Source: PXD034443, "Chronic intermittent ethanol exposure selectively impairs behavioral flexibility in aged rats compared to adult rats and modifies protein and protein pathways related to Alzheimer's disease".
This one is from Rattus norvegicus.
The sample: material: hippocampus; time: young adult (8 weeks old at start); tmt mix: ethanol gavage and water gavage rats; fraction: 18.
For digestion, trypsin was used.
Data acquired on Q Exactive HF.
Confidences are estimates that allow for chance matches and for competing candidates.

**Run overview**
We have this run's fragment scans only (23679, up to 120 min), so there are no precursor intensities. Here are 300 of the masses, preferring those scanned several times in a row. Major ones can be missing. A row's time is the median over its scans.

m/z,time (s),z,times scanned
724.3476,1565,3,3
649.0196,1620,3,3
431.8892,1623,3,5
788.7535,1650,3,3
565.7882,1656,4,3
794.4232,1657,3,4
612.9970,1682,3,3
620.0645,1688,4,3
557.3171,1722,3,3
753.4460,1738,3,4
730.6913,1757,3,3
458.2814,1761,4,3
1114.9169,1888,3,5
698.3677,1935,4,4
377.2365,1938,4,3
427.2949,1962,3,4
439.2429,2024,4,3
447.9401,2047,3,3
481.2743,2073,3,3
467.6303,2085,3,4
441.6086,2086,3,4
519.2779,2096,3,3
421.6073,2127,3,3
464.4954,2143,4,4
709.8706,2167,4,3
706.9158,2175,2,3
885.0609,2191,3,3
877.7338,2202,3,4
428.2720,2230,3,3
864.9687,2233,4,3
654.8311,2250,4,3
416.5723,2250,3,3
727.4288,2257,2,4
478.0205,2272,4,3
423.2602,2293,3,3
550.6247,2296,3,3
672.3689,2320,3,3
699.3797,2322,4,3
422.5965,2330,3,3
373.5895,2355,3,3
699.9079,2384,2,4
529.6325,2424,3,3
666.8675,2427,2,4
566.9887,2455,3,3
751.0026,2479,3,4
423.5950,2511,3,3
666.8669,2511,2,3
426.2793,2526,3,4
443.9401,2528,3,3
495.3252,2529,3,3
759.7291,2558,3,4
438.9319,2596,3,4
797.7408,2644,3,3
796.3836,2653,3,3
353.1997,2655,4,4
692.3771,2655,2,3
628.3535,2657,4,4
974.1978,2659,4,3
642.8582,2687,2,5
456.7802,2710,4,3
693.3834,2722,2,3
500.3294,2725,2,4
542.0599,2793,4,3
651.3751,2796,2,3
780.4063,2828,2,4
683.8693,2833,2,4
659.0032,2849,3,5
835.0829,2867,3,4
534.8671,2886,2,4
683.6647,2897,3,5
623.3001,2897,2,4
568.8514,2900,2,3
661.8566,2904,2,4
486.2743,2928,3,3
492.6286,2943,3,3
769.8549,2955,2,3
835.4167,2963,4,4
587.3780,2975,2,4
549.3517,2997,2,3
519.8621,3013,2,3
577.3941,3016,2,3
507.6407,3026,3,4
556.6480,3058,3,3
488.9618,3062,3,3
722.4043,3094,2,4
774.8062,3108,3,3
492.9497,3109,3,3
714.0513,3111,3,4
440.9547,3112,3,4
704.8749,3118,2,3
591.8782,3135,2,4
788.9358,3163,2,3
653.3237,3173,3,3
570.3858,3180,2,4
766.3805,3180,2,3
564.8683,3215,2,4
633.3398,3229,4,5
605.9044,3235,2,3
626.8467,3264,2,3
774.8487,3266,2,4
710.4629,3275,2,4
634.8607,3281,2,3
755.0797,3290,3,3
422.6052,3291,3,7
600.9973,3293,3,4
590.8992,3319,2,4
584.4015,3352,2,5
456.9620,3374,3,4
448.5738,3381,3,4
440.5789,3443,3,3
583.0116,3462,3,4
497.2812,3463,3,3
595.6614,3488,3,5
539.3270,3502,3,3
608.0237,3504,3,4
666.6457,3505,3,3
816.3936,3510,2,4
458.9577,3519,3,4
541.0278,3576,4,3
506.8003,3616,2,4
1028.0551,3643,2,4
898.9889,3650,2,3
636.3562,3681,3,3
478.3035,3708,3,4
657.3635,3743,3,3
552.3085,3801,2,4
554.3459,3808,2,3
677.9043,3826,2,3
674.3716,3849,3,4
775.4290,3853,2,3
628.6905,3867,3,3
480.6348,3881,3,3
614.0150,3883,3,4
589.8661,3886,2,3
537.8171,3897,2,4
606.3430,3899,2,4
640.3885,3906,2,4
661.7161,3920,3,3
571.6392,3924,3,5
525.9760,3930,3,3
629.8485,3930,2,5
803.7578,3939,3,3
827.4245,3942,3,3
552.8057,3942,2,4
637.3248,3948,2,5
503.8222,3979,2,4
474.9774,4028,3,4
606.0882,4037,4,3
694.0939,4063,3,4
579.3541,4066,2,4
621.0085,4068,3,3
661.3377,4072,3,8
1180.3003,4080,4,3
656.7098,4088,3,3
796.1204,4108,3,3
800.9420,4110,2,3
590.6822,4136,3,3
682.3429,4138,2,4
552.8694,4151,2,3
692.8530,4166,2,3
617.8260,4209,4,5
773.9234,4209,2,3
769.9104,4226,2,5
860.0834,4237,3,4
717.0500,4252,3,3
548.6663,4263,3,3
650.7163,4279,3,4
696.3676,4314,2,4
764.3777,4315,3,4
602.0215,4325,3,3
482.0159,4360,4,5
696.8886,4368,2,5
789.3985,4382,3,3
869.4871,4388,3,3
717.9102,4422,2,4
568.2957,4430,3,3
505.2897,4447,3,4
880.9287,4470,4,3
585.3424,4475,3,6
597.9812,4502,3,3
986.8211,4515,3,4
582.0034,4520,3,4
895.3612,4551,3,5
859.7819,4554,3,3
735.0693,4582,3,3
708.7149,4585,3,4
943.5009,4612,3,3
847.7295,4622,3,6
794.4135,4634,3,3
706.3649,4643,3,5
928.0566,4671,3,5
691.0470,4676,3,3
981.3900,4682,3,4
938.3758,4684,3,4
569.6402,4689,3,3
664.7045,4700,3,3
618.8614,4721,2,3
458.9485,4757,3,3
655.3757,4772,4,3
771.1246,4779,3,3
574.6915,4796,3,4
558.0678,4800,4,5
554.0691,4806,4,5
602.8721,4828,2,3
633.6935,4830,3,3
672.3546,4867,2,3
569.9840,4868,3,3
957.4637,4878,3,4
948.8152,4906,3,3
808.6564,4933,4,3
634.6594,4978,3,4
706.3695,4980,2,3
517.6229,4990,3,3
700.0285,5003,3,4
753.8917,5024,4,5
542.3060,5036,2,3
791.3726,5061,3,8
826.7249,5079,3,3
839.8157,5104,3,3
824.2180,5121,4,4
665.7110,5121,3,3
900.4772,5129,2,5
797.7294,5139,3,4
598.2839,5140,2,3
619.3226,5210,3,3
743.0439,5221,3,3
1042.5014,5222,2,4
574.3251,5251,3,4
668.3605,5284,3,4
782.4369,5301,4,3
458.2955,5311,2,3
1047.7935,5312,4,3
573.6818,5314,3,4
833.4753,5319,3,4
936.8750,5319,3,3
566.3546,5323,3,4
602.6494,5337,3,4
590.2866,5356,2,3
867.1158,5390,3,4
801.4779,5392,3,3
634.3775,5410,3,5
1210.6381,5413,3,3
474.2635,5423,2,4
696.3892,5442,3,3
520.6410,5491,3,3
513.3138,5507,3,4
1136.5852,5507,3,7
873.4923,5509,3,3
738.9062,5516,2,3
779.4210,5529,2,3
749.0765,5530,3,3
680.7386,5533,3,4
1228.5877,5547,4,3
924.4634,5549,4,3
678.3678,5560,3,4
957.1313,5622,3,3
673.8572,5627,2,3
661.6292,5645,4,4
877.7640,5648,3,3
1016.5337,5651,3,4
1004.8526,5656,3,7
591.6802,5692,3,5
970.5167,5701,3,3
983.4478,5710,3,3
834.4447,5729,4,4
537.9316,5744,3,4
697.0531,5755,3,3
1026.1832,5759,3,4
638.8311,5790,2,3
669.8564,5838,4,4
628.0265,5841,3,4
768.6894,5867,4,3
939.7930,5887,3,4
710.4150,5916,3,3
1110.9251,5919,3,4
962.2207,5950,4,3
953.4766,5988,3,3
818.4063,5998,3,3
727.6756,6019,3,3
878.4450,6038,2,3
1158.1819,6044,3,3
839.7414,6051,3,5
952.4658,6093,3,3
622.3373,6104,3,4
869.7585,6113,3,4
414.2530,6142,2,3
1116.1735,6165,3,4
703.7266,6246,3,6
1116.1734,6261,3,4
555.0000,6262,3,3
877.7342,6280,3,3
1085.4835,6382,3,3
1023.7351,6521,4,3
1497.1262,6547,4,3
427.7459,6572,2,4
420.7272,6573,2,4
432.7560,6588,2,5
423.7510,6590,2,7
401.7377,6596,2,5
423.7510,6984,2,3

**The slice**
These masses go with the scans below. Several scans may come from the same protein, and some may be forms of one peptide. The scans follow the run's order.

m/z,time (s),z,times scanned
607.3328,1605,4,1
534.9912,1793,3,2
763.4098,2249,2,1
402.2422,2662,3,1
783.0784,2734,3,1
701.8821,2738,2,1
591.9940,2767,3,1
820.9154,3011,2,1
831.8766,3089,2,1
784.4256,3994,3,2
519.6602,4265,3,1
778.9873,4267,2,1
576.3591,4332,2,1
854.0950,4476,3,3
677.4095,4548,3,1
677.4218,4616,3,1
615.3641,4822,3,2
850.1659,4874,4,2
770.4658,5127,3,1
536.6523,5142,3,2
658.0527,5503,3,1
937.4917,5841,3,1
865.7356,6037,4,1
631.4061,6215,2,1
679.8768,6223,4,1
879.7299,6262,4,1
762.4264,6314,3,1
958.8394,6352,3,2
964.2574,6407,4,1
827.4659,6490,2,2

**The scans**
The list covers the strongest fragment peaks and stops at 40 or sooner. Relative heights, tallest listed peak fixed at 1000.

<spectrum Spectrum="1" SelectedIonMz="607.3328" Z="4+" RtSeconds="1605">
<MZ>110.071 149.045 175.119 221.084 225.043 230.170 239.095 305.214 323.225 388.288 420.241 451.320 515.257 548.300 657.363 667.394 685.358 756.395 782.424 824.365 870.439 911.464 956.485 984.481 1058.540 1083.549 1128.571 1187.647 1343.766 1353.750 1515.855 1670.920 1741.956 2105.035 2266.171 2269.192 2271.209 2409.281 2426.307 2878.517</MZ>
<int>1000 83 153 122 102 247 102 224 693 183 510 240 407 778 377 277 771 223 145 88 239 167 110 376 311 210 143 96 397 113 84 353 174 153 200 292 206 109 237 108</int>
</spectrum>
Peaks accounted for: y1 at 451.320; y3 at 667.394; y4 at 782.424; y5 at 911.464; y6 at 1343.766; y9 at 1670.920; y10 at 1741.956; b1 at 420.241; b2 at 548.300; b3 at 685.358; b4 at 756.395; b5 at 870.439; b6 at 984.481; b7 at 1083.549; b8 at 1515.855; a3 at 657.363; a6 at 956.485; precursor at 2426.307; H immonium at 110.071; cleaved tag at 305.214
Sequences that fit:
#1 (+304.21)-DQHANNVK(+304.21)EDSEK(+304.21), 99%
Protein: L3MBTL histone methyl-lysine binding protein 3 (L3mbtl3, D3ZJT9)

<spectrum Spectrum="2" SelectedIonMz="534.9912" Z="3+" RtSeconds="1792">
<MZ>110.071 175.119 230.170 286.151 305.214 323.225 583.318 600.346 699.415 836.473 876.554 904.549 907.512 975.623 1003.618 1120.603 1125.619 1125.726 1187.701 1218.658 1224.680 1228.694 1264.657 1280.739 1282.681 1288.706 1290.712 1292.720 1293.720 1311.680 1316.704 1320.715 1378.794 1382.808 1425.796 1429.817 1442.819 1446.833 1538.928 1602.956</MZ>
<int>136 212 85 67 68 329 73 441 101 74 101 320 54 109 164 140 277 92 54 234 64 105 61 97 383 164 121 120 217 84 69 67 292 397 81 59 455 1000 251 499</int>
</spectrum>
Peaks accounted for: no assignments
Sequences that fit: unassigned

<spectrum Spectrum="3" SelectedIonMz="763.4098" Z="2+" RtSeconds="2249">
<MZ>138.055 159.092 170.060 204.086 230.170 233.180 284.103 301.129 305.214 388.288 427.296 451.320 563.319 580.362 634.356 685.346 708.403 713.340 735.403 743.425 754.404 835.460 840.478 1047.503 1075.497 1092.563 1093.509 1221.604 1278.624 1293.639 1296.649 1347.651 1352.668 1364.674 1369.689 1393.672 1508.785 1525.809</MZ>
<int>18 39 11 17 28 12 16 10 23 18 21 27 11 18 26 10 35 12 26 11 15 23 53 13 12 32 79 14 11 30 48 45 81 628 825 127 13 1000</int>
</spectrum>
Peaks accounted for: y1 at 451.320; y6 at 1092.563; b3 at 713.340; b6 at 1075.497; a3 at 685.346; a6 at 1047.503; precursor-H2O²⁺ at 754.404; precursor at 1525.809; cleaved tag at 305.214
Sequences that fit:
#1 (+304.21)-EQEFQSK(+304.21) + a sodium ion in place of a proton (+21.982 Da) (site open), 30%
Protein: V-type proton ATPase subunit G (Atp6v1g2, F7EMR7), if the peptide is right

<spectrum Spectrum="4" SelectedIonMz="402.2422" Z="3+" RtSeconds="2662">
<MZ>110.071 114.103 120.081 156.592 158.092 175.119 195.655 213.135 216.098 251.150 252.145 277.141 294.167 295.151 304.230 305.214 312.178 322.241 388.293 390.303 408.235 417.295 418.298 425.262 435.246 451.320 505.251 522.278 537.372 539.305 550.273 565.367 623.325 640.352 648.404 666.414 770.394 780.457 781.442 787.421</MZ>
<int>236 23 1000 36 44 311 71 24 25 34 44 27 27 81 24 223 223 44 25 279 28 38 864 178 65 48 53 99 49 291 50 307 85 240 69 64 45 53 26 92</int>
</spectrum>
Peaks accounted for: y1 at 175.119; y2 at 312.178; y2²⁺ at 156.592; y3 at 425.262; y3²⁺ at 213.135; y4 at 539.305; y5 at 640.352; y6 at 787.421; b1 at 418.298; b2 at 565.367; b3 at 666.414; b4 at 780.457; y1-NH3 at 158.092; y2-H2O at 294.167; y2-NH3 at 295.151; y3-NH3 at 408.235; y4-NH3 at 522.278; y5-NH3 at 623.325; y6-NH3 at 770.394; b3-H2O at 648.404; a1 at 390.303; a2 at 537.372; TN internal at 216.098; LH internal at 251.150; H immonium at 110.071; F immonium at 120.081; cleaved tag at 305.214
Sequences that fit:
#1 (+304.21)-IFTNLHR, 99%
Protein: Phosphatidylinositol transfer protein beta isoform (Pitpnb, P53812)

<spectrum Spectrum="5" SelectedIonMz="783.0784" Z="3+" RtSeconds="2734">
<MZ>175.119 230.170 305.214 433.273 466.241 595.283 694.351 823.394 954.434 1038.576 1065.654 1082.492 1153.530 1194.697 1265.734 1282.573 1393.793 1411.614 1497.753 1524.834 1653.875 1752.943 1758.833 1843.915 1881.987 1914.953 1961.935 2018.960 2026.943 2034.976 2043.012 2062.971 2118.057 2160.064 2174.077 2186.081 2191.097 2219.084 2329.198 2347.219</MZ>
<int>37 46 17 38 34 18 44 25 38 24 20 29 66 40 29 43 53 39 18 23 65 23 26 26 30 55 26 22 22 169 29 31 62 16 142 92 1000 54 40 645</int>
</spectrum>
Peaks accounted for: y1 at 175.119; y3 at 466.241; y4 at 595.283; y5 at 694.351; y6 at 823.394; y7 at 954.434; y8 at 1082.492; y9 at 1153.530; y10 at 1282.573; y11 at 1411.614; y12 at 1843.915; y13 at 1914.953; b1 at 433.273; b4 at 1065.654; b5 at 1194.697; b6 at 1265.734; b7 at 1393.793; b8 at 1524.834; b9 at 1653.875; b10 at 1752.943; b11 at 1881.987; precursor at 2347.219; cleaved tag at 305.214
Sequences that fit:
#1 (+304.21)-QAK(+304.21)EEAQMEVEQYR, 99%
Protein: V-type proton ATPase subunit G (Atp6v1g2, F7EMR7)

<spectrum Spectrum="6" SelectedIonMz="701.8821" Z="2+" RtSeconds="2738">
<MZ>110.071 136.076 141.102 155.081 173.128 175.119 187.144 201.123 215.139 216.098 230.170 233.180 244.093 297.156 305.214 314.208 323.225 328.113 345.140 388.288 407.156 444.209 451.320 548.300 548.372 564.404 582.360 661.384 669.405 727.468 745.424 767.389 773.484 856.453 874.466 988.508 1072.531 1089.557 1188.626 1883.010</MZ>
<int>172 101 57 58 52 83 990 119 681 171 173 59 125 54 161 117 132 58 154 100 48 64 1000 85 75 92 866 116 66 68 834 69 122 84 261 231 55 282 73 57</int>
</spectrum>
Peaks accounted for: y1 at 451.320; y2 at 582.360; y3 at 745.424; y4 at 874.466; y5 at 988.508; y6 at 1089.557; y7 at 1188.626; b2 at 215.139; b3 at 314.208; y4-H2O at 856.453; y6-NH3 at 1072.531; a2 at 187.144; VT-CO internal at 173.128; VT internal at 201.123; TN internal at 216.098; NE internal at 244.093; TNE internal at 345.140; NEY internal at 407.156; VTNE internal at 444.209; Y immonium at 136.076; cleaved tag at 305.214
Sequences that fit:
#1 TIVTNEYMK(+304.21), 99%
Protein: Phosphatidylinositol transfer protein beta isoform (Pitpnb, P53812)

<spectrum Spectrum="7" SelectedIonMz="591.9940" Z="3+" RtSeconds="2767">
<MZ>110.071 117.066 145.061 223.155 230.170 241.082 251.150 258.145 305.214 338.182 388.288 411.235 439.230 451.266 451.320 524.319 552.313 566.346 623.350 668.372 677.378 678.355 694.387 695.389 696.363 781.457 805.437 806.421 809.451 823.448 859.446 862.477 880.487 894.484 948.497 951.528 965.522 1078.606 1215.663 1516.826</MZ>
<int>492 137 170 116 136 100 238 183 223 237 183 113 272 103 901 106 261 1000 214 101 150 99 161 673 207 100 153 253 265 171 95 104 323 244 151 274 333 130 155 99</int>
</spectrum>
Peaks accounted for: no assignments
Sequences that fit: no peptide assigned

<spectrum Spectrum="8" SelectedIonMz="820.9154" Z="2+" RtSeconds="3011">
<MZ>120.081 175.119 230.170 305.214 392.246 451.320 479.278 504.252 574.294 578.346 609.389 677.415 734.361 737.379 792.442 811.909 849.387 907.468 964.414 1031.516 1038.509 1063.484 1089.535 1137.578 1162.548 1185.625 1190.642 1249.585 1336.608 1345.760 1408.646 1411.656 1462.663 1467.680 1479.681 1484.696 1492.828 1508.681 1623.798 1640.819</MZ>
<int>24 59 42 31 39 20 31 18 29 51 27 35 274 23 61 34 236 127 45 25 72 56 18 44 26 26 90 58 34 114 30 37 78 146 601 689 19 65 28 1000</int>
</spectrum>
Peaks accounted for: y1 at 175.119; y4 at 504.252; y6 at 734.361; y7 at 849.387; y8 at 964.414; y9 at 1063.484; y10 at 1162.548; y11 at 1249.585; b1 at 392.246; b2 at 479.278; b3 at 578.346; b4 at 677.415; b5 at 792.442; b6 at 907.468; b7 at 1038.509; b8 at 1137.578; precursor-H2O²⁺ at 811.909; precursor at 1640.819; cleaved tag at 305.214
Sequences that fit:
#1 (+304.21)-SSVVDDMVQSNR, 99%
Protein: Inositol-3-phosphate synthase 1 (Isyna1, Q6AYK3)

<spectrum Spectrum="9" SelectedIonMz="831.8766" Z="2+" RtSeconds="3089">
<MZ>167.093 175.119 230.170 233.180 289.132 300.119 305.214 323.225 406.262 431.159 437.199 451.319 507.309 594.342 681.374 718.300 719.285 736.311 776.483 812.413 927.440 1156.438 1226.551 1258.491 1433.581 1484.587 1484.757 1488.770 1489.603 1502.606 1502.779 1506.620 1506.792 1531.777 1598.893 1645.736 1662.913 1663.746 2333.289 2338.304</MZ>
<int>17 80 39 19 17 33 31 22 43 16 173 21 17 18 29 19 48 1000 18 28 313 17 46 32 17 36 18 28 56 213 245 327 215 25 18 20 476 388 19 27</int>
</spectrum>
Peaks accounted for: y1 at 175.119; y3 at 437.199; y6 at 736.311; y10 at 1156.438; b1 at 406.262; b2 at 507.309; b3 at 594.342; b4 at 681.374; b5 at 812.413; b6 at 927.440; b9 at 1226.551; y2-NH3 at 289.132; y6-H2O at 718.300; y6-NH3 at 719.285; DPS internal at 300.119; SMDP internal at 431.159; cleaved tag at 305.214
Sequences that fit:
#1 (+304.21)-TTSSMDPSDMMR, 99%
Protein: MAP/microtubule affinity-regulating kinase 3 (Mark3, Q8VHF0)

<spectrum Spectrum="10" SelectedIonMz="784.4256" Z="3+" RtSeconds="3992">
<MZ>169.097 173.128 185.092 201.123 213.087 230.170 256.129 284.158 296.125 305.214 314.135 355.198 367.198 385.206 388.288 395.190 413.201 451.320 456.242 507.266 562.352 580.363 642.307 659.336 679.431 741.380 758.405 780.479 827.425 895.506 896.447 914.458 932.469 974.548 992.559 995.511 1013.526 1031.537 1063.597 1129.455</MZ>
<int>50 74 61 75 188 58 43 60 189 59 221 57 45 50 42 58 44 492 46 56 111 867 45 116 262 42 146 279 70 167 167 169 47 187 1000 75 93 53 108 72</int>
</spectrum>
Peaks accounted for: y1 at 451.320; y2 at 580.363; y3 at 679.431; y4 at 780.479; y5 at 895.506; y6 at 992.559; y7 at 1063.597; b2 at 201.123; b7 at 659.336; b8 at 758.405; b10 at 932.469; b11 at 1031.537; y2-H2O at 562.352; y6-H2O at 974.548; b3-H2O at 284.158; b4-H2O at 355.198; b5-H2O at 456.242; b7-NH3 at 642.307; b8-NH3 at 741.380; b9-H2O at 827.425; b10-H2O at 914.458; b11-H2O at 1013.526; a2 at 173.128; AP internal at 169.097; PD-CO internal at 185.092; PD internal at 213.087; PDT-H2O internal at 296.125; PDT internal at 314.135; PDTV internal at 413.201; cleaved tag at 305.214
Sequences that fit:
#1 ISTATNAVSSVVSAAPDTVEK(+304.21), 99%
Protein: Ankyrin-3 (Ank3, O70511)

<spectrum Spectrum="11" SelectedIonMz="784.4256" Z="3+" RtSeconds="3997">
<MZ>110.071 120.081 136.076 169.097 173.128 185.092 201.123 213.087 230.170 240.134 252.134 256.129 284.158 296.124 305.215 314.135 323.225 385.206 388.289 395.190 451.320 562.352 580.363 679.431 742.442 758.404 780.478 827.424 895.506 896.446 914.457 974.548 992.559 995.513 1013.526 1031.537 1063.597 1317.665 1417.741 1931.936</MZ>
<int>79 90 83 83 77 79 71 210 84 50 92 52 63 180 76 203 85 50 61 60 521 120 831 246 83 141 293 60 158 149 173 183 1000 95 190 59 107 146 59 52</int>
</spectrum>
The same precursor as scan 10 and at about the same time. Shared peaks include that scan's b11, y1, y2, y3, y4, y5, y6 and y7.
Peaks accounted for: y1 at 451.320; y2 at 580.363; y3 at 679.431; y4 at 780.478; y5 at 895.506; y6 at 992.559; y7 at 1063.597; b2 at 201.123; b8 at 758.404; b11 at 1031.537; y2-H2O at 562.352; y6-H2O at 974.548; b3-H2O at 284.158; b9-H2O at 827.424; b10-H2O at 914.457; b11-H2O at 1013.526; a2 at 173.128; AP internal at 169.097; PD-CO internal at 185.092; PD internal at 213.087; AAP internal at 240.134; PDT-H2O internal at 296.124; PDT internal at 314.135; cleaved tag at 305.215
Sequences that fit:
#1 ISTATNAVSSVVSAAPDTVEK(+304.21), 99%
Protein: Ankyrin-3 (Ank3, O70511)

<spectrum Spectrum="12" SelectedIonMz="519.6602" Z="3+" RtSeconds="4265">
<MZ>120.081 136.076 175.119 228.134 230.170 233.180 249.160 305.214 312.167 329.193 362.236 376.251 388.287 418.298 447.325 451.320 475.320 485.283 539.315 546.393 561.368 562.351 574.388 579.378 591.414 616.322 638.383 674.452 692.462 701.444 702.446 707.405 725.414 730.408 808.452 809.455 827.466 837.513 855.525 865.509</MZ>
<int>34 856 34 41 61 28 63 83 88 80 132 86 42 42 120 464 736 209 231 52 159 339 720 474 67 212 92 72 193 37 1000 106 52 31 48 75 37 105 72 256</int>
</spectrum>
Peaks accounted for: y1 at 451.320; y2 at 579.378; y3 at 692.462; y4 at 855.525; b1 at 362.236; b2 at 475.320; b3 at 574.388; b4 at 702.446; b5 at 865.509; y2-H2O at 561.368; y2-NH3 at 562.351; y3-H2O at 674.452; y4-H2O at 837.513; a2 at 447.325; a3 at 546.393; VQ internal at 228.134; Y immonium at 136.076; cleaved tag at 305.214
Sequences that fit:
#1 (+304.21)-GIVQYLQK(+304.21), 99%
Protein: Endoplasmic reticulum aminopeptidase 1 (Erap1, Q9JJ22)

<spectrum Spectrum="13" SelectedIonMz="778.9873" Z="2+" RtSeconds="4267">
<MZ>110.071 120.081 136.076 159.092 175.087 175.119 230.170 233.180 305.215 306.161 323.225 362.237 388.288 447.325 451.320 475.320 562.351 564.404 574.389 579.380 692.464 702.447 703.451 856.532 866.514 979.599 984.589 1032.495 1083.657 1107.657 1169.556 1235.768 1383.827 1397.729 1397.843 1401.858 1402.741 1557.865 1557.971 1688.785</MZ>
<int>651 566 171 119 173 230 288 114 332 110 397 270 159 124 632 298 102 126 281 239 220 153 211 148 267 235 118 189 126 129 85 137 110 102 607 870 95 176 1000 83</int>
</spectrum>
Same neutral mass as scan 12, at another charge and at about the same time. The peaks in common include scan 12's b1, b2, b3, b4, y1, y2 and y3.
Peaks accounted for: y1 at 451.320; y2 at 579.380; y3 at 692.464; b1 at 362.237; b2 at 475.320; b3 at 574.389; b4 at 702.447; y2-NH3 at 562.351; a2 at 447.325; Y immonium at 136.076; cleaved tag at 305.215
Sequences that fit:
#1 (+304.21)-GIVQYLQK(+304.21), 99%
Protein: Endoplasmic reticulum aminopeptidase 1 (Erap1, Q9JJ22)

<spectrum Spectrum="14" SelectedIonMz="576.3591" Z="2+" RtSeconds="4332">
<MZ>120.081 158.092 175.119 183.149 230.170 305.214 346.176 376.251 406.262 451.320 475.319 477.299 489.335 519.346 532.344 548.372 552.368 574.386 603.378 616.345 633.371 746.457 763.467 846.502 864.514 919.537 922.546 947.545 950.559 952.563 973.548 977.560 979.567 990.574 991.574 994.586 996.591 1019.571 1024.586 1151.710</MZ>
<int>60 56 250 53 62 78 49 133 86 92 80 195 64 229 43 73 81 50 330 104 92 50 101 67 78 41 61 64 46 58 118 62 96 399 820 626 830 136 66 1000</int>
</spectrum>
Peaks accounted for: y1 at 175.119; y5 at 633.371; y6 at 746.457; b1 at 406.262; b2 at 519.346; b4 at 763.467; b5 at 864.514; y1-NH3 at 158.092; y5-NH3 at 616.345; b5-H2O at 846.502; precursor at 1151.710; F immonium at 120.081; cleaved tag at 305.214
Sequences that fit:
#1 (+304.21)-TLPFTLR, 98%
Protein: Stonin-2 (Ston2, D4AB66)

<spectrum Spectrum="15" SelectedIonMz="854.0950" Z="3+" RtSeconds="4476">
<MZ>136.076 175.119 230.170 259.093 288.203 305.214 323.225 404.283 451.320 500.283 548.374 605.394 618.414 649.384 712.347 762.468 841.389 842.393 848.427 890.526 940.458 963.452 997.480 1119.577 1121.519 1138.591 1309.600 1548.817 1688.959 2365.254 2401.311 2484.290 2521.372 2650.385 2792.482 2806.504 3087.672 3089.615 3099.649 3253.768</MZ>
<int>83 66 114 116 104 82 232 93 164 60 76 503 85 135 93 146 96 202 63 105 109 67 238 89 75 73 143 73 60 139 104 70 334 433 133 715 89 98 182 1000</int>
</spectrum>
Peaks accounted for: y1 at 175.119; y2 at 288.203; y4 at 500.283; y7 at 848.427; y8 at 963.452; y10 at 1121.519; y12 at 1309.600; b4 at 649.384; b5 at 762.468; b9 at 1138.591; cleaved tag at 305.214
Sequences that fit:
#1 (+304.21)-SVSAISSDSISTSADNFSPDLR, 90%
Protein: Phosphatidylinositol-3,5-bisphosphate 3-phosphatase MTMR2 (Mtmr2, A6JN73)

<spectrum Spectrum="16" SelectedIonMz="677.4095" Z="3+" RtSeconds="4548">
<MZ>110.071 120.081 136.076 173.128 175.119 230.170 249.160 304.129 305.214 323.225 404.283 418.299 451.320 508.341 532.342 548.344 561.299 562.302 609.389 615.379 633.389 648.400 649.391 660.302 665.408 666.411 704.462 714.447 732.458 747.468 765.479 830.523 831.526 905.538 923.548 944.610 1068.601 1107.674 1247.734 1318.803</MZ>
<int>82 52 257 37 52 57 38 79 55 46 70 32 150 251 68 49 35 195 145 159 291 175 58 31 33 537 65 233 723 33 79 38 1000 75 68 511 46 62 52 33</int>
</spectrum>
Peaks accounted for: y1 at 451.320; y2 at 508.341; y3 at 609.389; y4 at 666.411; y5 at 765.479; y7 at 923.548; b1 at 404.283; b2 at 532.342; b3 at 633.389; b4 at 732.458; b5 at 831.526; b6 at 944.610; b7 at 1107.674; y4-H2O at 648.400; y5-H2O at 747.468; y7-H2O at 905.538; y8-H2O at 1068.601; b3-H2O at 615.379; b4-H2O at 714.447; b9-H2O at 1247.734; a4 at 704.462; Y immonium at 136.076; cleaved tag at 305.214
Sequences that fit:
#1 (+304.21)-VQTVVLYGTVGTGK(+304.21), 99%
Protein: NLR family member X1 (Nlrx1, Q5FVQ8)

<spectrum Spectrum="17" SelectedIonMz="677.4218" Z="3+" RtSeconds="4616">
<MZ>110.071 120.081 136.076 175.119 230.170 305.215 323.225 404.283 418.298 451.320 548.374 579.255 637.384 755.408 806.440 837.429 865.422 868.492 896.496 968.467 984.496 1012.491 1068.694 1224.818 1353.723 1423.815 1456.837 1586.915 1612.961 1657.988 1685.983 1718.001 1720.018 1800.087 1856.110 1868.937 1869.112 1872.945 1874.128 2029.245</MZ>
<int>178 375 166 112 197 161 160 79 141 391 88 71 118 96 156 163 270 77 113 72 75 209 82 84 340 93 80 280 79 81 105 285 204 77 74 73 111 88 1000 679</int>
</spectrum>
Peaks accounted for: y1 at 451.320; y5 at 1224.818; y8 at 1612.961; b1 at 418.298; b4 at 806.440; cleaved tag at 305.215
Sequences that fit:
#1 (+304.21)-IC(+57.02)LDILK(+304.21)DK(+304.21), 90%
Protein: Ubiquitin-conjugating enzyme E2 N (Ube2n, Q9EQX9)

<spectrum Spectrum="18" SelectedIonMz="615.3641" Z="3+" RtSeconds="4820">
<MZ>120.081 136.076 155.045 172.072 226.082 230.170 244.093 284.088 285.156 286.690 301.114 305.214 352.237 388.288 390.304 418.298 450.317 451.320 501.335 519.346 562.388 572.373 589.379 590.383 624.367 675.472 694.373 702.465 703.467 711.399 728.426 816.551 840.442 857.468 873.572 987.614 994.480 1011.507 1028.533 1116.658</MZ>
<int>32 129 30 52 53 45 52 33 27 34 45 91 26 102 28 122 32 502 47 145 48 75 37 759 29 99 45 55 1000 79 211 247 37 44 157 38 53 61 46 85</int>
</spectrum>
Peaks accounted for: y1 at 451.320; y3 at 728.426; y4 at 857.468; y6 at 1028.533; b1 at 418.298; b2 at 519.346; b3 at 590.383; b4 at 703.467; b5 at 816.551; b6 at 873.572; b7 at 987.614; b8 at 1116.658; y3-NH3 at 711.399; y4-NH3 at 840.442; y6-NH3 at 1011.507; b2-H2O at 501.335; b3-H2O at 572.373; a1 at 390.304; a3 at 562.388; a4 at 675.472; GN internal at 172.072; NE-H2O internal at 226.082; NE internal at 244.093; LGN internal at 285.156; GNE internal at 301.114; Y immonium at 136.076; cleaved tag at 305.214
Sequences that fit:
#1 (+304.21)-LTALLGNENYK(+304.21), 99%
Protein: Kinesin-associated protein 3 (Kifap3, A0A0G2K0P1)

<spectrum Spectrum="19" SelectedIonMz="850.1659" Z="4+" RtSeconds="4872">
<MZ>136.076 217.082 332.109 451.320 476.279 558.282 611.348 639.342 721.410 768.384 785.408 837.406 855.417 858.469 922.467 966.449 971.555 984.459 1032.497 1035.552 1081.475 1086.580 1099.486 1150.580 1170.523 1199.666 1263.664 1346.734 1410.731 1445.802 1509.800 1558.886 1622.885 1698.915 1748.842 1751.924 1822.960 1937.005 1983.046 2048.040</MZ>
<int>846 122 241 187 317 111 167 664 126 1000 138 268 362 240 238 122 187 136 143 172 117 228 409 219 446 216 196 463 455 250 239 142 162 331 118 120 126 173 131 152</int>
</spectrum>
Peaks accounted for: y4 at 558.282; y6 at 785.408; y7 at 922.467; y8 at 1035.552; y9 at 1150.580; y10 at 1263.664; y11 at 1410.731; y12 at 1509.800; y13 at 1622.885; y14 at 1751.924; y15 at 1822.960; y16 at 1937.005; b3 at 476.279; b4 at 639.342; b5 at 768.384; b6 at 855.417; b7 at 984.459; b8 at 1099.486; b9 at 1170.523; y6-CH4SO at 721.410; y7-CH4SO at 858.469; y8-CH4SO at 971.555; y9-CH4SO at 1086.580; y10-CH4SO at 1199.666; y11-CH4SO at 1346.734; y12-CH4SO at 1445.802; y13-CH4SO at 1558.886; y17-NH3 at 2048.040; b6-H2O at 837.406; b7-H2O at 966.449; b8-H2O at 1081.475; a4 at 611.348; ES internal at 217.082; SED internal at 332.109; Y immonium at 136.076
Sequences that fit:
#1 (+304.21)-GGGYESEDAYQNAELVFLDIHNIHVM(+15.99)R, 99%
Protein: Phosphatidylinositol-3,5-bisphosphate 3-phosphatase MTMR2 (Mtmr2, A6JN73)

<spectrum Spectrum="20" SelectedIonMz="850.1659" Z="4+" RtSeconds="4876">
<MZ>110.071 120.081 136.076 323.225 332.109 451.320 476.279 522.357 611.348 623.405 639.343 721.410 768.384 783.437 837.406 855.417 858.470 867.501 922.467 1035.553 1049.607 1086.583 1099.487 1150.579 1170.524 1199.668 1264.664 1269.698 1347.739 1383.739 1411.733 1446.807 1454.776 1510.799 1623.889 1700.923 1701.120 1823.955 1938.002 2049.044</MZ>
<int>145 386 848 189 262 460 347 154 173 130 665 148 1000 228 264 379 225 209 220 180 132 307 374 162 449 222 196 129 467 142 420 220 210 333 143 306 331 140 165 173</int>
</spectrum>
Same precursor as scan 19 and at about the same time. Recurring here: that scan's b4, b5, b6, b8, b9, y7, y8 and y9.
Peaks accounted for: y7 at 922.467; y8 at 1035.553; y9 at 1150.579; b3 at 476.279; b4 at 639.343; b5 at 768.384; b6 at 855.417; b8 at 1099.487; b9 at 1170.524; y6-CH4SO at 721.410; y7-CH4SO at 858.470; y9-CH4SO at 1086.583; y10-CH4SO at 1199.668; b6-H2O at 837.406; a4 at 611.348; SED internal at 332.109; H immonium at 110.071; F immonium at 120.081; Y immonium at 136.076
Sequences that fit:
#1 (+304.21)-GGGYESEDAYQNAELVFLDIHNIHVM(+15.99)R, 90%
Protein: Phosphatidylinositol-3,5-bisphosphate 3-phosphatase MTMR2 (Mtmr2, A6JN73)

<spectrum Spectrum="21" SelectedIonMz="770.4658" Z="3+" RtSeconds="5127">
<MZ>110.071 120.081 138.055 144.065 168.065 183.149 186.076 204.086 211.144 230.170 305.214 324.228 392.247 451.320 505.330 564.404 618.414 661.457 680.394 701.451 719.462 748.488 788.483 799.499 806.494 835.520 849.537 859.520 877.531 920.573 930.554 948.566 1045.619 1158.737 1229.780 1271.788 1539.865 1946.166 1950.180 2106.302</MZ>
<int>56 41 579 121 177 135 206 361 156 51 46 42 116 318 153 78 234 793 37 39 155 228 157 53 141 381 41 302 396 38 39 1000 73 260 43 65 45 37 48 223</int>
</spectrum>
Peaks accounted for: y1 at 451.320; y2 at 564.404; y3 at 661.457; y4 at 748.488; y5 at 835.520; y8 at 1158.737; y9 at 1229.780; b1 at 392.247; b2 at 505.330; b3 at 618.414; b4 at 719.462; b5 at 806.494; b6 at 877.531; b7 at 948.566; b8 at 1045.619; b10 at 1271.788; b4-H2O at 701.451; b5-H2O at 788.483; b6-H2O at 859.520; b7-H2O at 930.554; a6 at 849.537; a7 at 920.573; HexNAc fragment at 138.055; HexNAc fragment at 144.065; HexNAc-2H2O at 168.065; HexNAc-H2O at 186.076; HexNAc at 204.086; Y0 at 2106.302; PL-CO internal at 183.149; PL internal at 211.144; PLI internal at 324.228; cleaved tag at 305.214
Sequences that fit:
#1 (+304.21)-SIITSAAPLISSPLK(+304.21) with O-linked sugar of composition HexNAc1 (+203.079 Da); the site is not settled, 90%
Protein: Ankyrin-3 (Ank3, O70511)

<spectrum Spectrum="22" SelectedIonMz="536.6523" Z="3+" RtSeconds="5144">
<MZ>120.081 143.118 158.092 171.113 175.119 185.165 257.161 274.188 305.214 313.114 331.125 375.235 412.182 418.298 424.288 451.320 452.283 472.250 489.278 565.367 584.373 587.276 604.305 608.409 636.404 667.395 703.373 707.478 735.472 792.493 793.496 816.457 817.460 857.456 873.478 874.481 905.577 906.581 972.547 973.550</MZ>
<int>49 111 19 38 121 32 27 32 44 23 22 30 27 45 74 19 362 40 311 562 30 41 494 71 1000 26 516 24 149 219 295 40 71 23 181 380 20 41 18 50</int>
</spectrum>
Peaks accounted for: y1 at 175.119; y2 at 274.188; y3 at 375.235; y4 at 489.278; y5 at 604.305; y6 at 703.373; y7 at 816.457; y8 at 873.478; y9 at 972.547; b1 at 452.283; b2 at 565.367; b3 at 636.404; b4 at 735.472; b5 at 792.493; b6 at 905.577; y1-NH3 at 158.092; y2-NH3 at 257.161; y4-NH3 at 472.250; y5-NH3 at 587.276; a1 at 424.288; a3 at 608.409; a4 at 707.478; AV-CO internal at 143.118; AV internal at 171.113; DNT-H2O internal at 313.114; DNT internal at 331.125; F immonium at 120.081; cleaved tag at 305.214
Sequences that fit:
#1 (+304.21)-FLAVGLVDNTVR, 99%
Protein: Splicing factor 3B subunit 3 (Sf3b3, E9PT66)

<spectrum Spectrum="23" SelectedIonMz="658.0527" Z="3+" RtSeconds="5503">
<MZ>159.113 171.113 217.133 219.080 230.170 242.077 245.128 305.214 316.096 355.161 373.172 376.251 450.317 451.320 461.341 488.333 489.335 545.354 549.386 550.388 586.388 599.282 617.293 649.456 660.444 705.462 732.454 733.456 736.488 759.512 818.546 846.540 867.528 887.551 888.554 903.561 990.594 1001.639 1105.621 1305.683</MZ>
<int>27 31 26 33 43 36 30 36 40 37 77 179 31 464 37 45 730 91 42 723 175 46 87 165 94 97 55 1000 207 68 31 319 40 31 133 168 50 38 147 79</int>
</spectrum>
Peaks accounted for: y1 at 451.320; y2 at 550.388; y3 at 649.456; y4 at 736.488; y5 at 867.528; b1 at 376.251; b2 at 489.335; b3 at 586.388; b4 at 733.456; b5 at 846.540; b6 at 903.561; b7 at 990.594; b8 at 1105.621; b10-H2O at 1305.683; a2 at 461.341; a4 at 705.462; a5 at 818.546; LG internal at 171.113; PF-CO internal at 217.133; MS internal at 219.080; PF internal at 245.128; LGSD internal at 373.172; PFLGSD internal at 617.293; cleaved tag at 305.214
Sequences that fit:
#1 (+304.21)-AIPFLGSDMSVVK(+304.21), 99%
Protein: Saccharopine dehydrogenase-like oxidoreductase (Sccpdh, Q6AY30)

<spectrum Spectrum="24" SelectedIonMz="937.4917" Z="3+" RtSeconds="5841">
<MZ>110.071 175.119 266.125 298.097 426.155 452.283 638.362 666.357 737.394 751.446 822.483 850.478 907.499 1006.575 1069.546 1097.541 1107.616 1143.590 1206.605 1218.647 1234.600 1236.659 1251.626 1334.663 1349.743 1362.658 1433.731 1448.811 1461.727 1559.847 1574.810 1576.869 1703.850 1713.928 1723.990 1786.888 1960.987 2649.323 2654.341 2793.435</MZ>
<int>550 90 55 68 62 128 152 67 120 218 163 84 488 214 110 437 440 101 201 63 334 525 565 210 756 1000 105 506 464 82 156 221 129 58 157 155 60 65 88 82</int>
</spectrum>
Peaks accounted for: y1 at 175.119; y5 at 666.357; y6 at 737.394; y7 at 850.478; y8 at 907.499; y9 at 1006.575; y10 at 1107.616; y11 at 1236.659; y12 at 1349.743; y13 at 1448.811; y14 at 1576.869; y15 at 1713.928; b1 at 452.283; b2 at 638.362; b3 at 751.446; b4 at 822.483; b6 at 1097.541; b7 at 1234.600; b8 at 1362.658; b9 at 1461.727; b10 at 1574.810; b11 at 1703.850; b14 at 1960.987; y11-H2O at 1218.647; y14-NH3 at 1559.847; b12-H2O at 1786.888; a6 at 1069.546; a7 at 1206.605; a8 at 1334.663; a9 at 1433.731; HQ internal at 266.125; C(+57.02)H internal at 298.097; C(+57.02)HQ internal at 426.155; H immonium at 110.071
Sequences that fit:
#1 (+304.21)-FWLADC(+57.02)HQVLETVGLASQLYR, 99%
Protein: Ankyrin-3 (Ank3, O70511)

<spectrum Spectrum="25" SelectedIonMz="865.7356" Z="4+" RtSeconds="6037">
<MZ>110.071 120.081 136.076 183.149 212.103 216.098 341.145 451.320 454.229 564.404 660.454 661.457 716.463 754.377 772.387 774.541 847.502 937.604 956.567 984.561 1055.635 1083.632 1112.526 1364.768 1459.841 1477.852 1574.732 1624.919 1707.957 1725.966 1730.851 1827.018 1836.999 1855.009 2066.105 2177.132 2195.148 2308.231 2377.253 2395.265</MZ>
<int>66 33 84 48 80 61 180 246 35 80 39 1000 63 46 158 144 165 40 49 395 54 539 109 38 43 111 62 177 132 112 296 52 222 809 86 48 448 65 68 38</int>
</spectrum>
Peaks accounted for: y1 at 451.320; y2 at 564.404; y3 at 661.457; y4 at 774.541; y5 at 937.604; b4 at 716.463; b5 at 847.502; b6 at 984.561; b7 at 1083.632; b10 at 1364.768; b11 at 1477.852; b12 at 1624.919; b13 at 1725.966; b14 at 1855.009; b16 at 2066.105; b17 at 2195.148; b18 at 2308.231; b19 at 2395.265; b11-H2O at 1459.841; b13-H2O at 1707.957; b14-H2O at 1836.999; b17-H2O at 2177.132; a6 at 956.567; a7 at 1055.635; a14 at 1827.018; PN internal at 212.103; SQ internal at 216.098; EPN internal at 341.145; PNEI internal at 454.229; H immonium at 110.071; F immonium at 120.081; Y immonium at 136.076
Sequences that fit:
#1 (+304.21)-IANLMHVPPSLFTEPNEISQYLPIK(+304.21), 99%
Protein: TIP41-like protein (Tiprl, A2VCX1)

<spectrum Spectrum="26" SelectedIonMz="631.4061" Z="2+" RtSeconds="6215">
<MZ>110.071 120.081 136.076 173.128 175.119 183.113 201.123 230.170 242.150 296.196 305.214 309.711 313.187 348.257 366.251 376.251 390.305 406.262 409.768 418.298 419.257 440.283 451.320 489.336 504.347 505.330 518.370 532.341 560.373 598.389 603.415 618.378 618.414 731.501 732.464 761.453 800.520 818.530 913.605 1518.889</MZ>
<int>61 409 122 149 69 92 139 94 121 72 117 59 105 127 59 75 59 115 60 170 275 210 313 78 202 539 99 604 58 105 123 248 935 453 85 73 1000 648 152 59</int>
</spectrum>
Peaks accounted for: b1 at 406.262; b2 at 505.330; b3 at 618.414; b4 at 731.501; b5 at 818.530; y3-H2O at 313.187; b5-H2O at 800.520; b6-H2O at 913.605; LS-CO internal at 173.128; LS-H2O internal at 183.113; LS internal at 201.123; IQ internal at 242.150; cleaved tag at 305.214
Sequences that fit:
#1 (+304.21)-TVLLSIQAL, 90%
#2 (+304.21)-TVLLSLQAL, 10%
Leucine and isoleucine cannot be told apart here.
Protein: Ubiquitin-conjugating enzyme E2 N (Ube2n, Q9EQX9)

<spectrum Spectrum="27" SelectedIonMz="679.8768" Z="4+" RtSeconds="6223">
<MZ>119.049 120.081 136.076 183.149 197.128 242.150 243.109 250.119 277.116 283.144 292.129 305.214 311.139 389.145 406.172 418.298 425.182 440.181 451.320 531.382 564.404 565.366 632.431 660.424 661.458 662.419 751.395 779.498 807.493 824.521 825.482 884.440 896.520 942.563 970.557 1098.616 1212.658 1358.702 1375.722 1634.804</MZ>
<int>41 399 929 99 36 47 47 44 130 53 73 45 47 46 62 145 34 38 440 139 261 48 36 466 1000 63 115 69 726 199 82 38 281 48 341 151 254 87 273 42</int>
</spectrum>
Peaks accounted for: y1 at 451.320; y2 at 564.404; y3 at 661.458; y4 at 824.521; b1 at 418.298; b2 at 531.382; b3 at 660.424; b4 at 807.493; b5 at 970.557; b6 at 1098.616; b7 at 1212.658; b8 at 1375.722; b8-NH3 at 1358.702; b10-NH3 at 1634.804; a3 at 632.431; a4 at 779.498; a5 at 942.563; IQ internal at 242.150; QN internal at 243.109; EF internal at 277.116; FY-CO internal at 283.144; YQ internal at 292.129; FY internal at 311.139; YQN internal at 406.172; NYF internal at 425.182; EFY internal at 440.181; F immonium at 120.081; Y immonium at 136.076; cleaved tag at 305.214
Sequences that fit:
#1 (+304.21)-LLEFYQNYFEIQYPLK(+304.21), 99%
Protein: Leucyl-cystinyl aminopeptidase (Lnpep, P97629)

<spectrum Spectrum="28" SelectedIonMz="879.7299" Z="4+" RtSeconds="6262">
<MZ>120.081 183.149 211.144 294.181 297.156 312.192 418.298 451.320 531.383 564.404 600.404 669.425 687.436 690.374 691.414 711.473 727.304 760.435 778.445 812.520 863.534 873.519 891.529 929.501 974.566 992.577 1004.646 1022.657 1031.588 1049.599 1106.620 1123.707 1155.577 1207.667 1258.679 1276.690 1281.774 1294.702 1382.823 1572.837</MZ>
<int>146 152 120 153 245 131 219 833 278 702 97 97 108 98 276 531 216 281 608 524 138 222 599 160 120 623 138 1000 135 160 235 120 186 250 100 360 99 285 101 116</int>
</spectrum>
Peaks accounted for: y1 at 451.320; y2 at 564.404; y3 at 711.473; y4 at 812.520; y6 at 1022.657; y7 at 1123.707; y9 at 1281.774; y10 at 1382.823; b1 at 418.298; b2 at 531.383; b3 at 691.414; b4 at 778.445; b5 at 891.529; b6 at 992.577; b7 at 1049.599; b8 at 1106.620; b9 at 1207.667; b10 at 1294.702; y6-H2O at 1004.646; b4-H2O at 760.435; b5-H2O at 873.519; b6-H2O at 974.566; b7-H2O at 1031.588; b10-H2O at 1276.690; b13-H2O at 1572.837; a5 at 863.534; PL-CO internal at 183.149; PL internal at 211.144; TPL-H2O internal at 294.181; PAQ internal at 297.156; TPL internal at 312.192; PAQWED internal at 727.304; F immonium at 120.081
Sequences that fit:
#1 (+304.21)-LLC(+57.02)SITGGTSPAQWEDITGTTPLTFIK(+304.21), 99%
Protein: Ankyrin-3 (Ank3, O70511)

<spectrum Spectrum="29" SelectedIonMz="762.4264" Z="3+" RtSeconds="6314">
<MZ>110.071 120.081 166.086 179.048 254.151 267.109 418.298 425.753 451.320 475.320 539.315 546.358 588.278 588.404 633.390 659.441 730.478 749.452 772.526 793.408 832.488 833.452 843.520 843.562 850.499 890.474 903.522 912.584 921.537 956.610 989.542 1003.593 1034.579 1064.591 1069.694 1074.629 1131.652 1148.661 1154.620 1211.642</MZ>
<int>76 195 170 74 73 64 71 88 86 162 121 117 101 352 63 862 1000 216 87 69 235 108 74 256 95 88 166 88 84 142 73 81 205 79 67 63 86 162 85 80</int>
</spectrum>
Peaks accounted for: y1 at 166.086; y5 at 588.278; y11 at 1154.620; y12 at 1211.642; b2 at 475.320; b3 at 588.404; b4 at 659.441; b5 at 730.478; b6 at 843.562; b7 at 1003.593; b8 at 1074.629; b9 at 1131.652; HE internal at 267.109; H immonium at 110.071; F immonium at 120.081
Sequences that fit:
#1 (+304.21)-GLIAAIC(+57.02)AGPTALLAHEVGF, 98%
Protein: Parkinson disease protein 7 homolog (Park7, O88767)

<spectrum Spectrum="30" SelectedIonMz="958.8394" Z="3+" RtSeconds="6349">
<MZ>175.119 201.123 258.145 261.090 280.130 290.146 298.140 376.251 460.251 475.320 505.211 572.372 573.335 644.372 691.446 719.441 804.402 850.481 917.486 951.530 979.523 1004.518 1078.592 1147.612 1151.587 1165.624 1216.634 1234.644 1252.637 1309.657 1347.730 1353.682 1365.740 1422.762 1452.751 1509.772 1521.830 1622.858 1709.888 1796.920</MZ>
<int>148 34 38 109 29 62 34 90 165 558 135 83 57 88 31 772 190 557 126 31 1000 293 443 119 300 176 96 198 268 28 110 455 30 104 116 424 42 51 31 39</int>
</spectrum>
Peaks accounted for: y1 at 175.119; y2 at 290.146; y4 at 460.251; y5 at 573.335; y6 at 644.372; y7 at 804.402; y8 at 917.486; y9 at 1004.518; y10 at 1151.587; y12 at 1353.682; y13 at 1452.751; y14 at 1509.772; y16 at 1709.888; y17 at 1796.920; b1 at 376.251; b2 at 475.320; b3 at 572.372; b4 at 719.441; b5 at 850.481; b6 at 979.523; b7 at 1078.592; b8 at 1165.624; b10 at 1365.740; b11 at 1422.762; b12 at 1521.830; b8-H2O at 1147.612; b9-H2O at 1234.644; b10-H2O at 1347.730; a4 at 691.446; a6 at 951.530; SL internal at 201.123; SLG internal at 258.145; ME internal at 261.090; PFME internal at 505.211
Sequences that fit:
#1 (+304.21)-AVPFMEVSSLGVTTFSLC(+57.02)ALGIDR, 99%
Protein: G-protein coupled receptor 37-like 1 (Gpr37l1, Q9QYC5)

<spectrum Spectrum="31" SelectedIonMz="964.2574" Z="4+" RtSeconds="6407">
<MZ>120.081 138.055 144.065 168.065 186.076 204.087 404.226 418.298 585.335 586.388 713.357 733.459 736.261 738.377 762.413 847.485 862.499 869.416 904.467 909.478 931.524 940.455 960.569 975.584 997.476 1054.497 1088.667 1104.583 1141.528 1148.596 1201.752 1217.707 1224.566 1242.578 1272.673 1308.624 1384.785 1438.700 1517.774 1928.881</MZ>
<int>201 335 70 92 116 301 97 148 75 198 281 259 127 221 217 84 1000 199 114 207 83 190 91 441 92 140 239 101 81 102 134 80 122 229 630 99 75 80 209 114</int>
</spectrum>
Peaks accounted for: y3 at 404.226; y7 at 904.467; y9 at 1104.583; y11 at 1272.673; y14 at 1517.774; b1 at 418.298; b3 at 586.388; b4 at 733.459; b5 at 862.499; b6 at 975.584; b7 at 1088.667; b8 at 1201.752; PFSC(+57.02)ED internal at 736.261; F immonium at 120.081
Sequences that fit:
#1 (+304.21)-LPAFELLIPFSC(+57.02)EDLSSLGSTPASLC(+57.02)QLVTQR, 90%
Protein: NLR family member X1 (Nlrx1, Q5FVQ8)

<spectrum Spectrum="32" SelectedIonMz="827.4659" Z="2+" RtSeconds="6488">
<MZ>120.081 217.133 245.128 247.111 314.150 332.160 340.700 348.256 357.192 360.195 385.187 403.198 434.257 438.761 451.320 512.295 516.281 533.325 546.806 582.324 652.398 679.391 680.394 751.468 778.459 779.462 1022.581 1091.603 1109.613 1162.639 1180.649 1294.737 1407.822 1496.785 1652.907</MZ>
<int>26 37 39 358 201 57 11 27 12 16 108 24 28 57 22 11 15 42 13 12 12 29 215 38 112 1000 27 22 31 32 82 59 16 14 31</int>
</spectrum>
Peaks accounted for: y2 at 247.111; y3 at 360.195; b1 at 434.257; b2 at 533.325; b3 at 680.394; b4 at 779.462; b9 at 1294.737; b10 at 1407.822; a3 at 652.398; a4 at 751.468; PF-CO internal at 217.133; PF internal at 245.128; PFS-H2O internal at 314.150; PFS internal at 332.160; PFSA internal at 403.198; PFSAL internal at 516.281; F immonium at 120.081
Sequences that fit:
#1 (+304.21)-EVFVPFSALLPM, 99%
Protein: Inositol-3-phosphate synthase 1 (Isyna1, Q6AYK3)

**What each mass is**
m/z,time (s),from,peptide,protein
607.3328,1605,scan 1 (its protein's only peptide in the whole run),(+304.21)-DQHANNVK(+304.21)EDSEK(+304.21),L3mbtl3 (rests on one peptide)
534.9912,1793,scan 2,unassigned,-
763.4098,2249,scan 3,(+304.21)-EQEFQSK(+304.21) with a sodium ion in place of a proton (+21.982 Da) (unlocalised) (only a guess),"Atp6v1g2, if the peptide is right"
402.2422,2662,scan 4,(+304.21)-IFTNLHR,Pitpnb
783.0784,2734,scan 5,(+304.21)-QAK(+304.21)EEAQMEVEQYR,Atp6v1g2
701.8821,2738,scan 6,TIVTNEYMK(+304.21),Pitpnb
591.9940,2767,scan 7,unassigned,-
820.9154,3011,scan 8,(+304.21)-SSVVDDMVQSNR,Isyna1
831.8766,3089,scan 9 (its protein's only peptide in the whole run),(+304.21)-TTSSMDPSDMMR,Mark3 (rests on one peptide)
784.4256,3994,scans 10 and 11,ISTATNAVSSVVSAAPDTVEK(+304.21),Ank3
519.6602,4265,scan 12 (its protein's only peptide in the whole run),(+304.21)-GIVQYLQK(+304.21),Erap1 (rests on one peptide)
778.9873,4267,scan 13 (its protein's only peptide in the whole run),(+304.21)-GIVQYLQK(+304.21),Erap1 (rests on one peptide)
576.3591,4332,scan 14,(+304.21)-TLPFTLR,Ston2
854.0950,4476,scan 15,(+304.21)-SVSAISSDSISTSADNFSPDLR,Mtmr2
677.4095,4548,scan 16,(+304.21)-VQTVVLYGTVGTGK(+304.21),Nlrx1
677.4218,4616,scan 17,(+304.21)-IC(+57.02)LDILK(+304.21)DK(+304.21),Ube2n
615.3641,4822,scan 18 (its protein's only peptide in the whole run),(+304.21)-LTALLGNENYK(+304.21),Kifap3 (rests on one peptide)
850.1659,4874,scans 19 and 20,(+304.21)-GGGYESEDAYQNAELVFLDIHNIHVM(+15.99)R,Mtmr2
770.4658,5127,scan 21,"(+304.21)-SIITSAAPLISSPLK(+304.21), carrying O-linked sugar of composition HexNAc1 (+203.079 Da) at an undetermined site",Ank3
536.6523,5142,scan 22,(+304.21)-FLAVGLVDNTVR,Sf3b3
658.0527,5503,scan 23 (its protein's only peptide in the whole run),(+304.21)-AIPFLGSDMSVVK(+304.21),Sccpdh (rests on one peptide)
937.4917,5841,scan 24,(+304.21)-FWLADC(+57.02)HQVLETVGLASQLYR,Ank3
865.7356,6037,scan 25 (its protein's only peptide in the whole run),(+304.21)-IANLMHVPPSLFTEPNEISQYLPIK(+304.21),Tiprl (rests on one peptide)
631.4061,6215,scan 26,(+304.21)-TVLLSIQAL,Ube2n
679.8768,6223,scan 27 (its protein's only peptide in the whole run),(+304.21)-LLEFYQNYFEIQYPLK(+304.21),Lnpep (rests on one peptide)
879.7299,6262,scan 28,(+304.21)-LLC(+57.02)SITGGTSPAQWEDITGTTPLTFIK(+304.21),Ank3
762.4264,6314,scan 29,(+304.21)-GLIAAIC(+57.02)AGPTALLAHEVGF,Park7
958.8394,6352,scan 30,(+304.21)-AVPFMEVSSLGVTTFSLC(+57.02)ALGIDR,Gpr37l1
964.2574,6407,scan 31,(+304.21)-LPAFELLIPFSC(+57.02)EDLSSLGSTPASLC(+57.02)QLVTQR,Nlrx1
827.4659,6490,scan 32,(+304.21)-EVFVPFSALLPM,Isyna1

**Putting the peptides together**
- Scans 4 and 6: 2 peptides of Phosphatidylinositol transfer protein beta isoform (Pitpnb, P53812). These scans cover residues 96-104 and 220-226 of its 271 residues.
- Scans 8 and 32: 2 peptides of Inositol-3-phosphate synthase 1 (Isyna1, Q6AYK3). These scans cover residues 118-129 and 357-368 of its 557 residues.
- Scans 10, 11, 21, 24 and 28: 4 peptides of Ankyrin-3 (Ank3, O70511). These scans cover residues 1252-1278, 1291-1311, 1661-1675 and 1744-1764 of its 2622 residues.
- Scans 15, 19 and 20: 2 peptides of Phosphatidylinositol-3,5-bisphosphate 3-phosphatase MTMR2 (Mtmr2, A6JN73). These scans cover residues 41-62 and 334-360 of its 643 residues.
- Scans 16 and 31: 2 peptides of NLR family member X1 (Nlrx1, Q5FVQ8). These scans cover residues 157-170 and 186-217 of its 973 residues.
- Scans 17 and 26: 2 peptides of Ubiquitin-conjugating enzyme E2 N (Ube2n, Q9EQX9). These scans cover residues 86-94 and 103-111 of its 152 residues.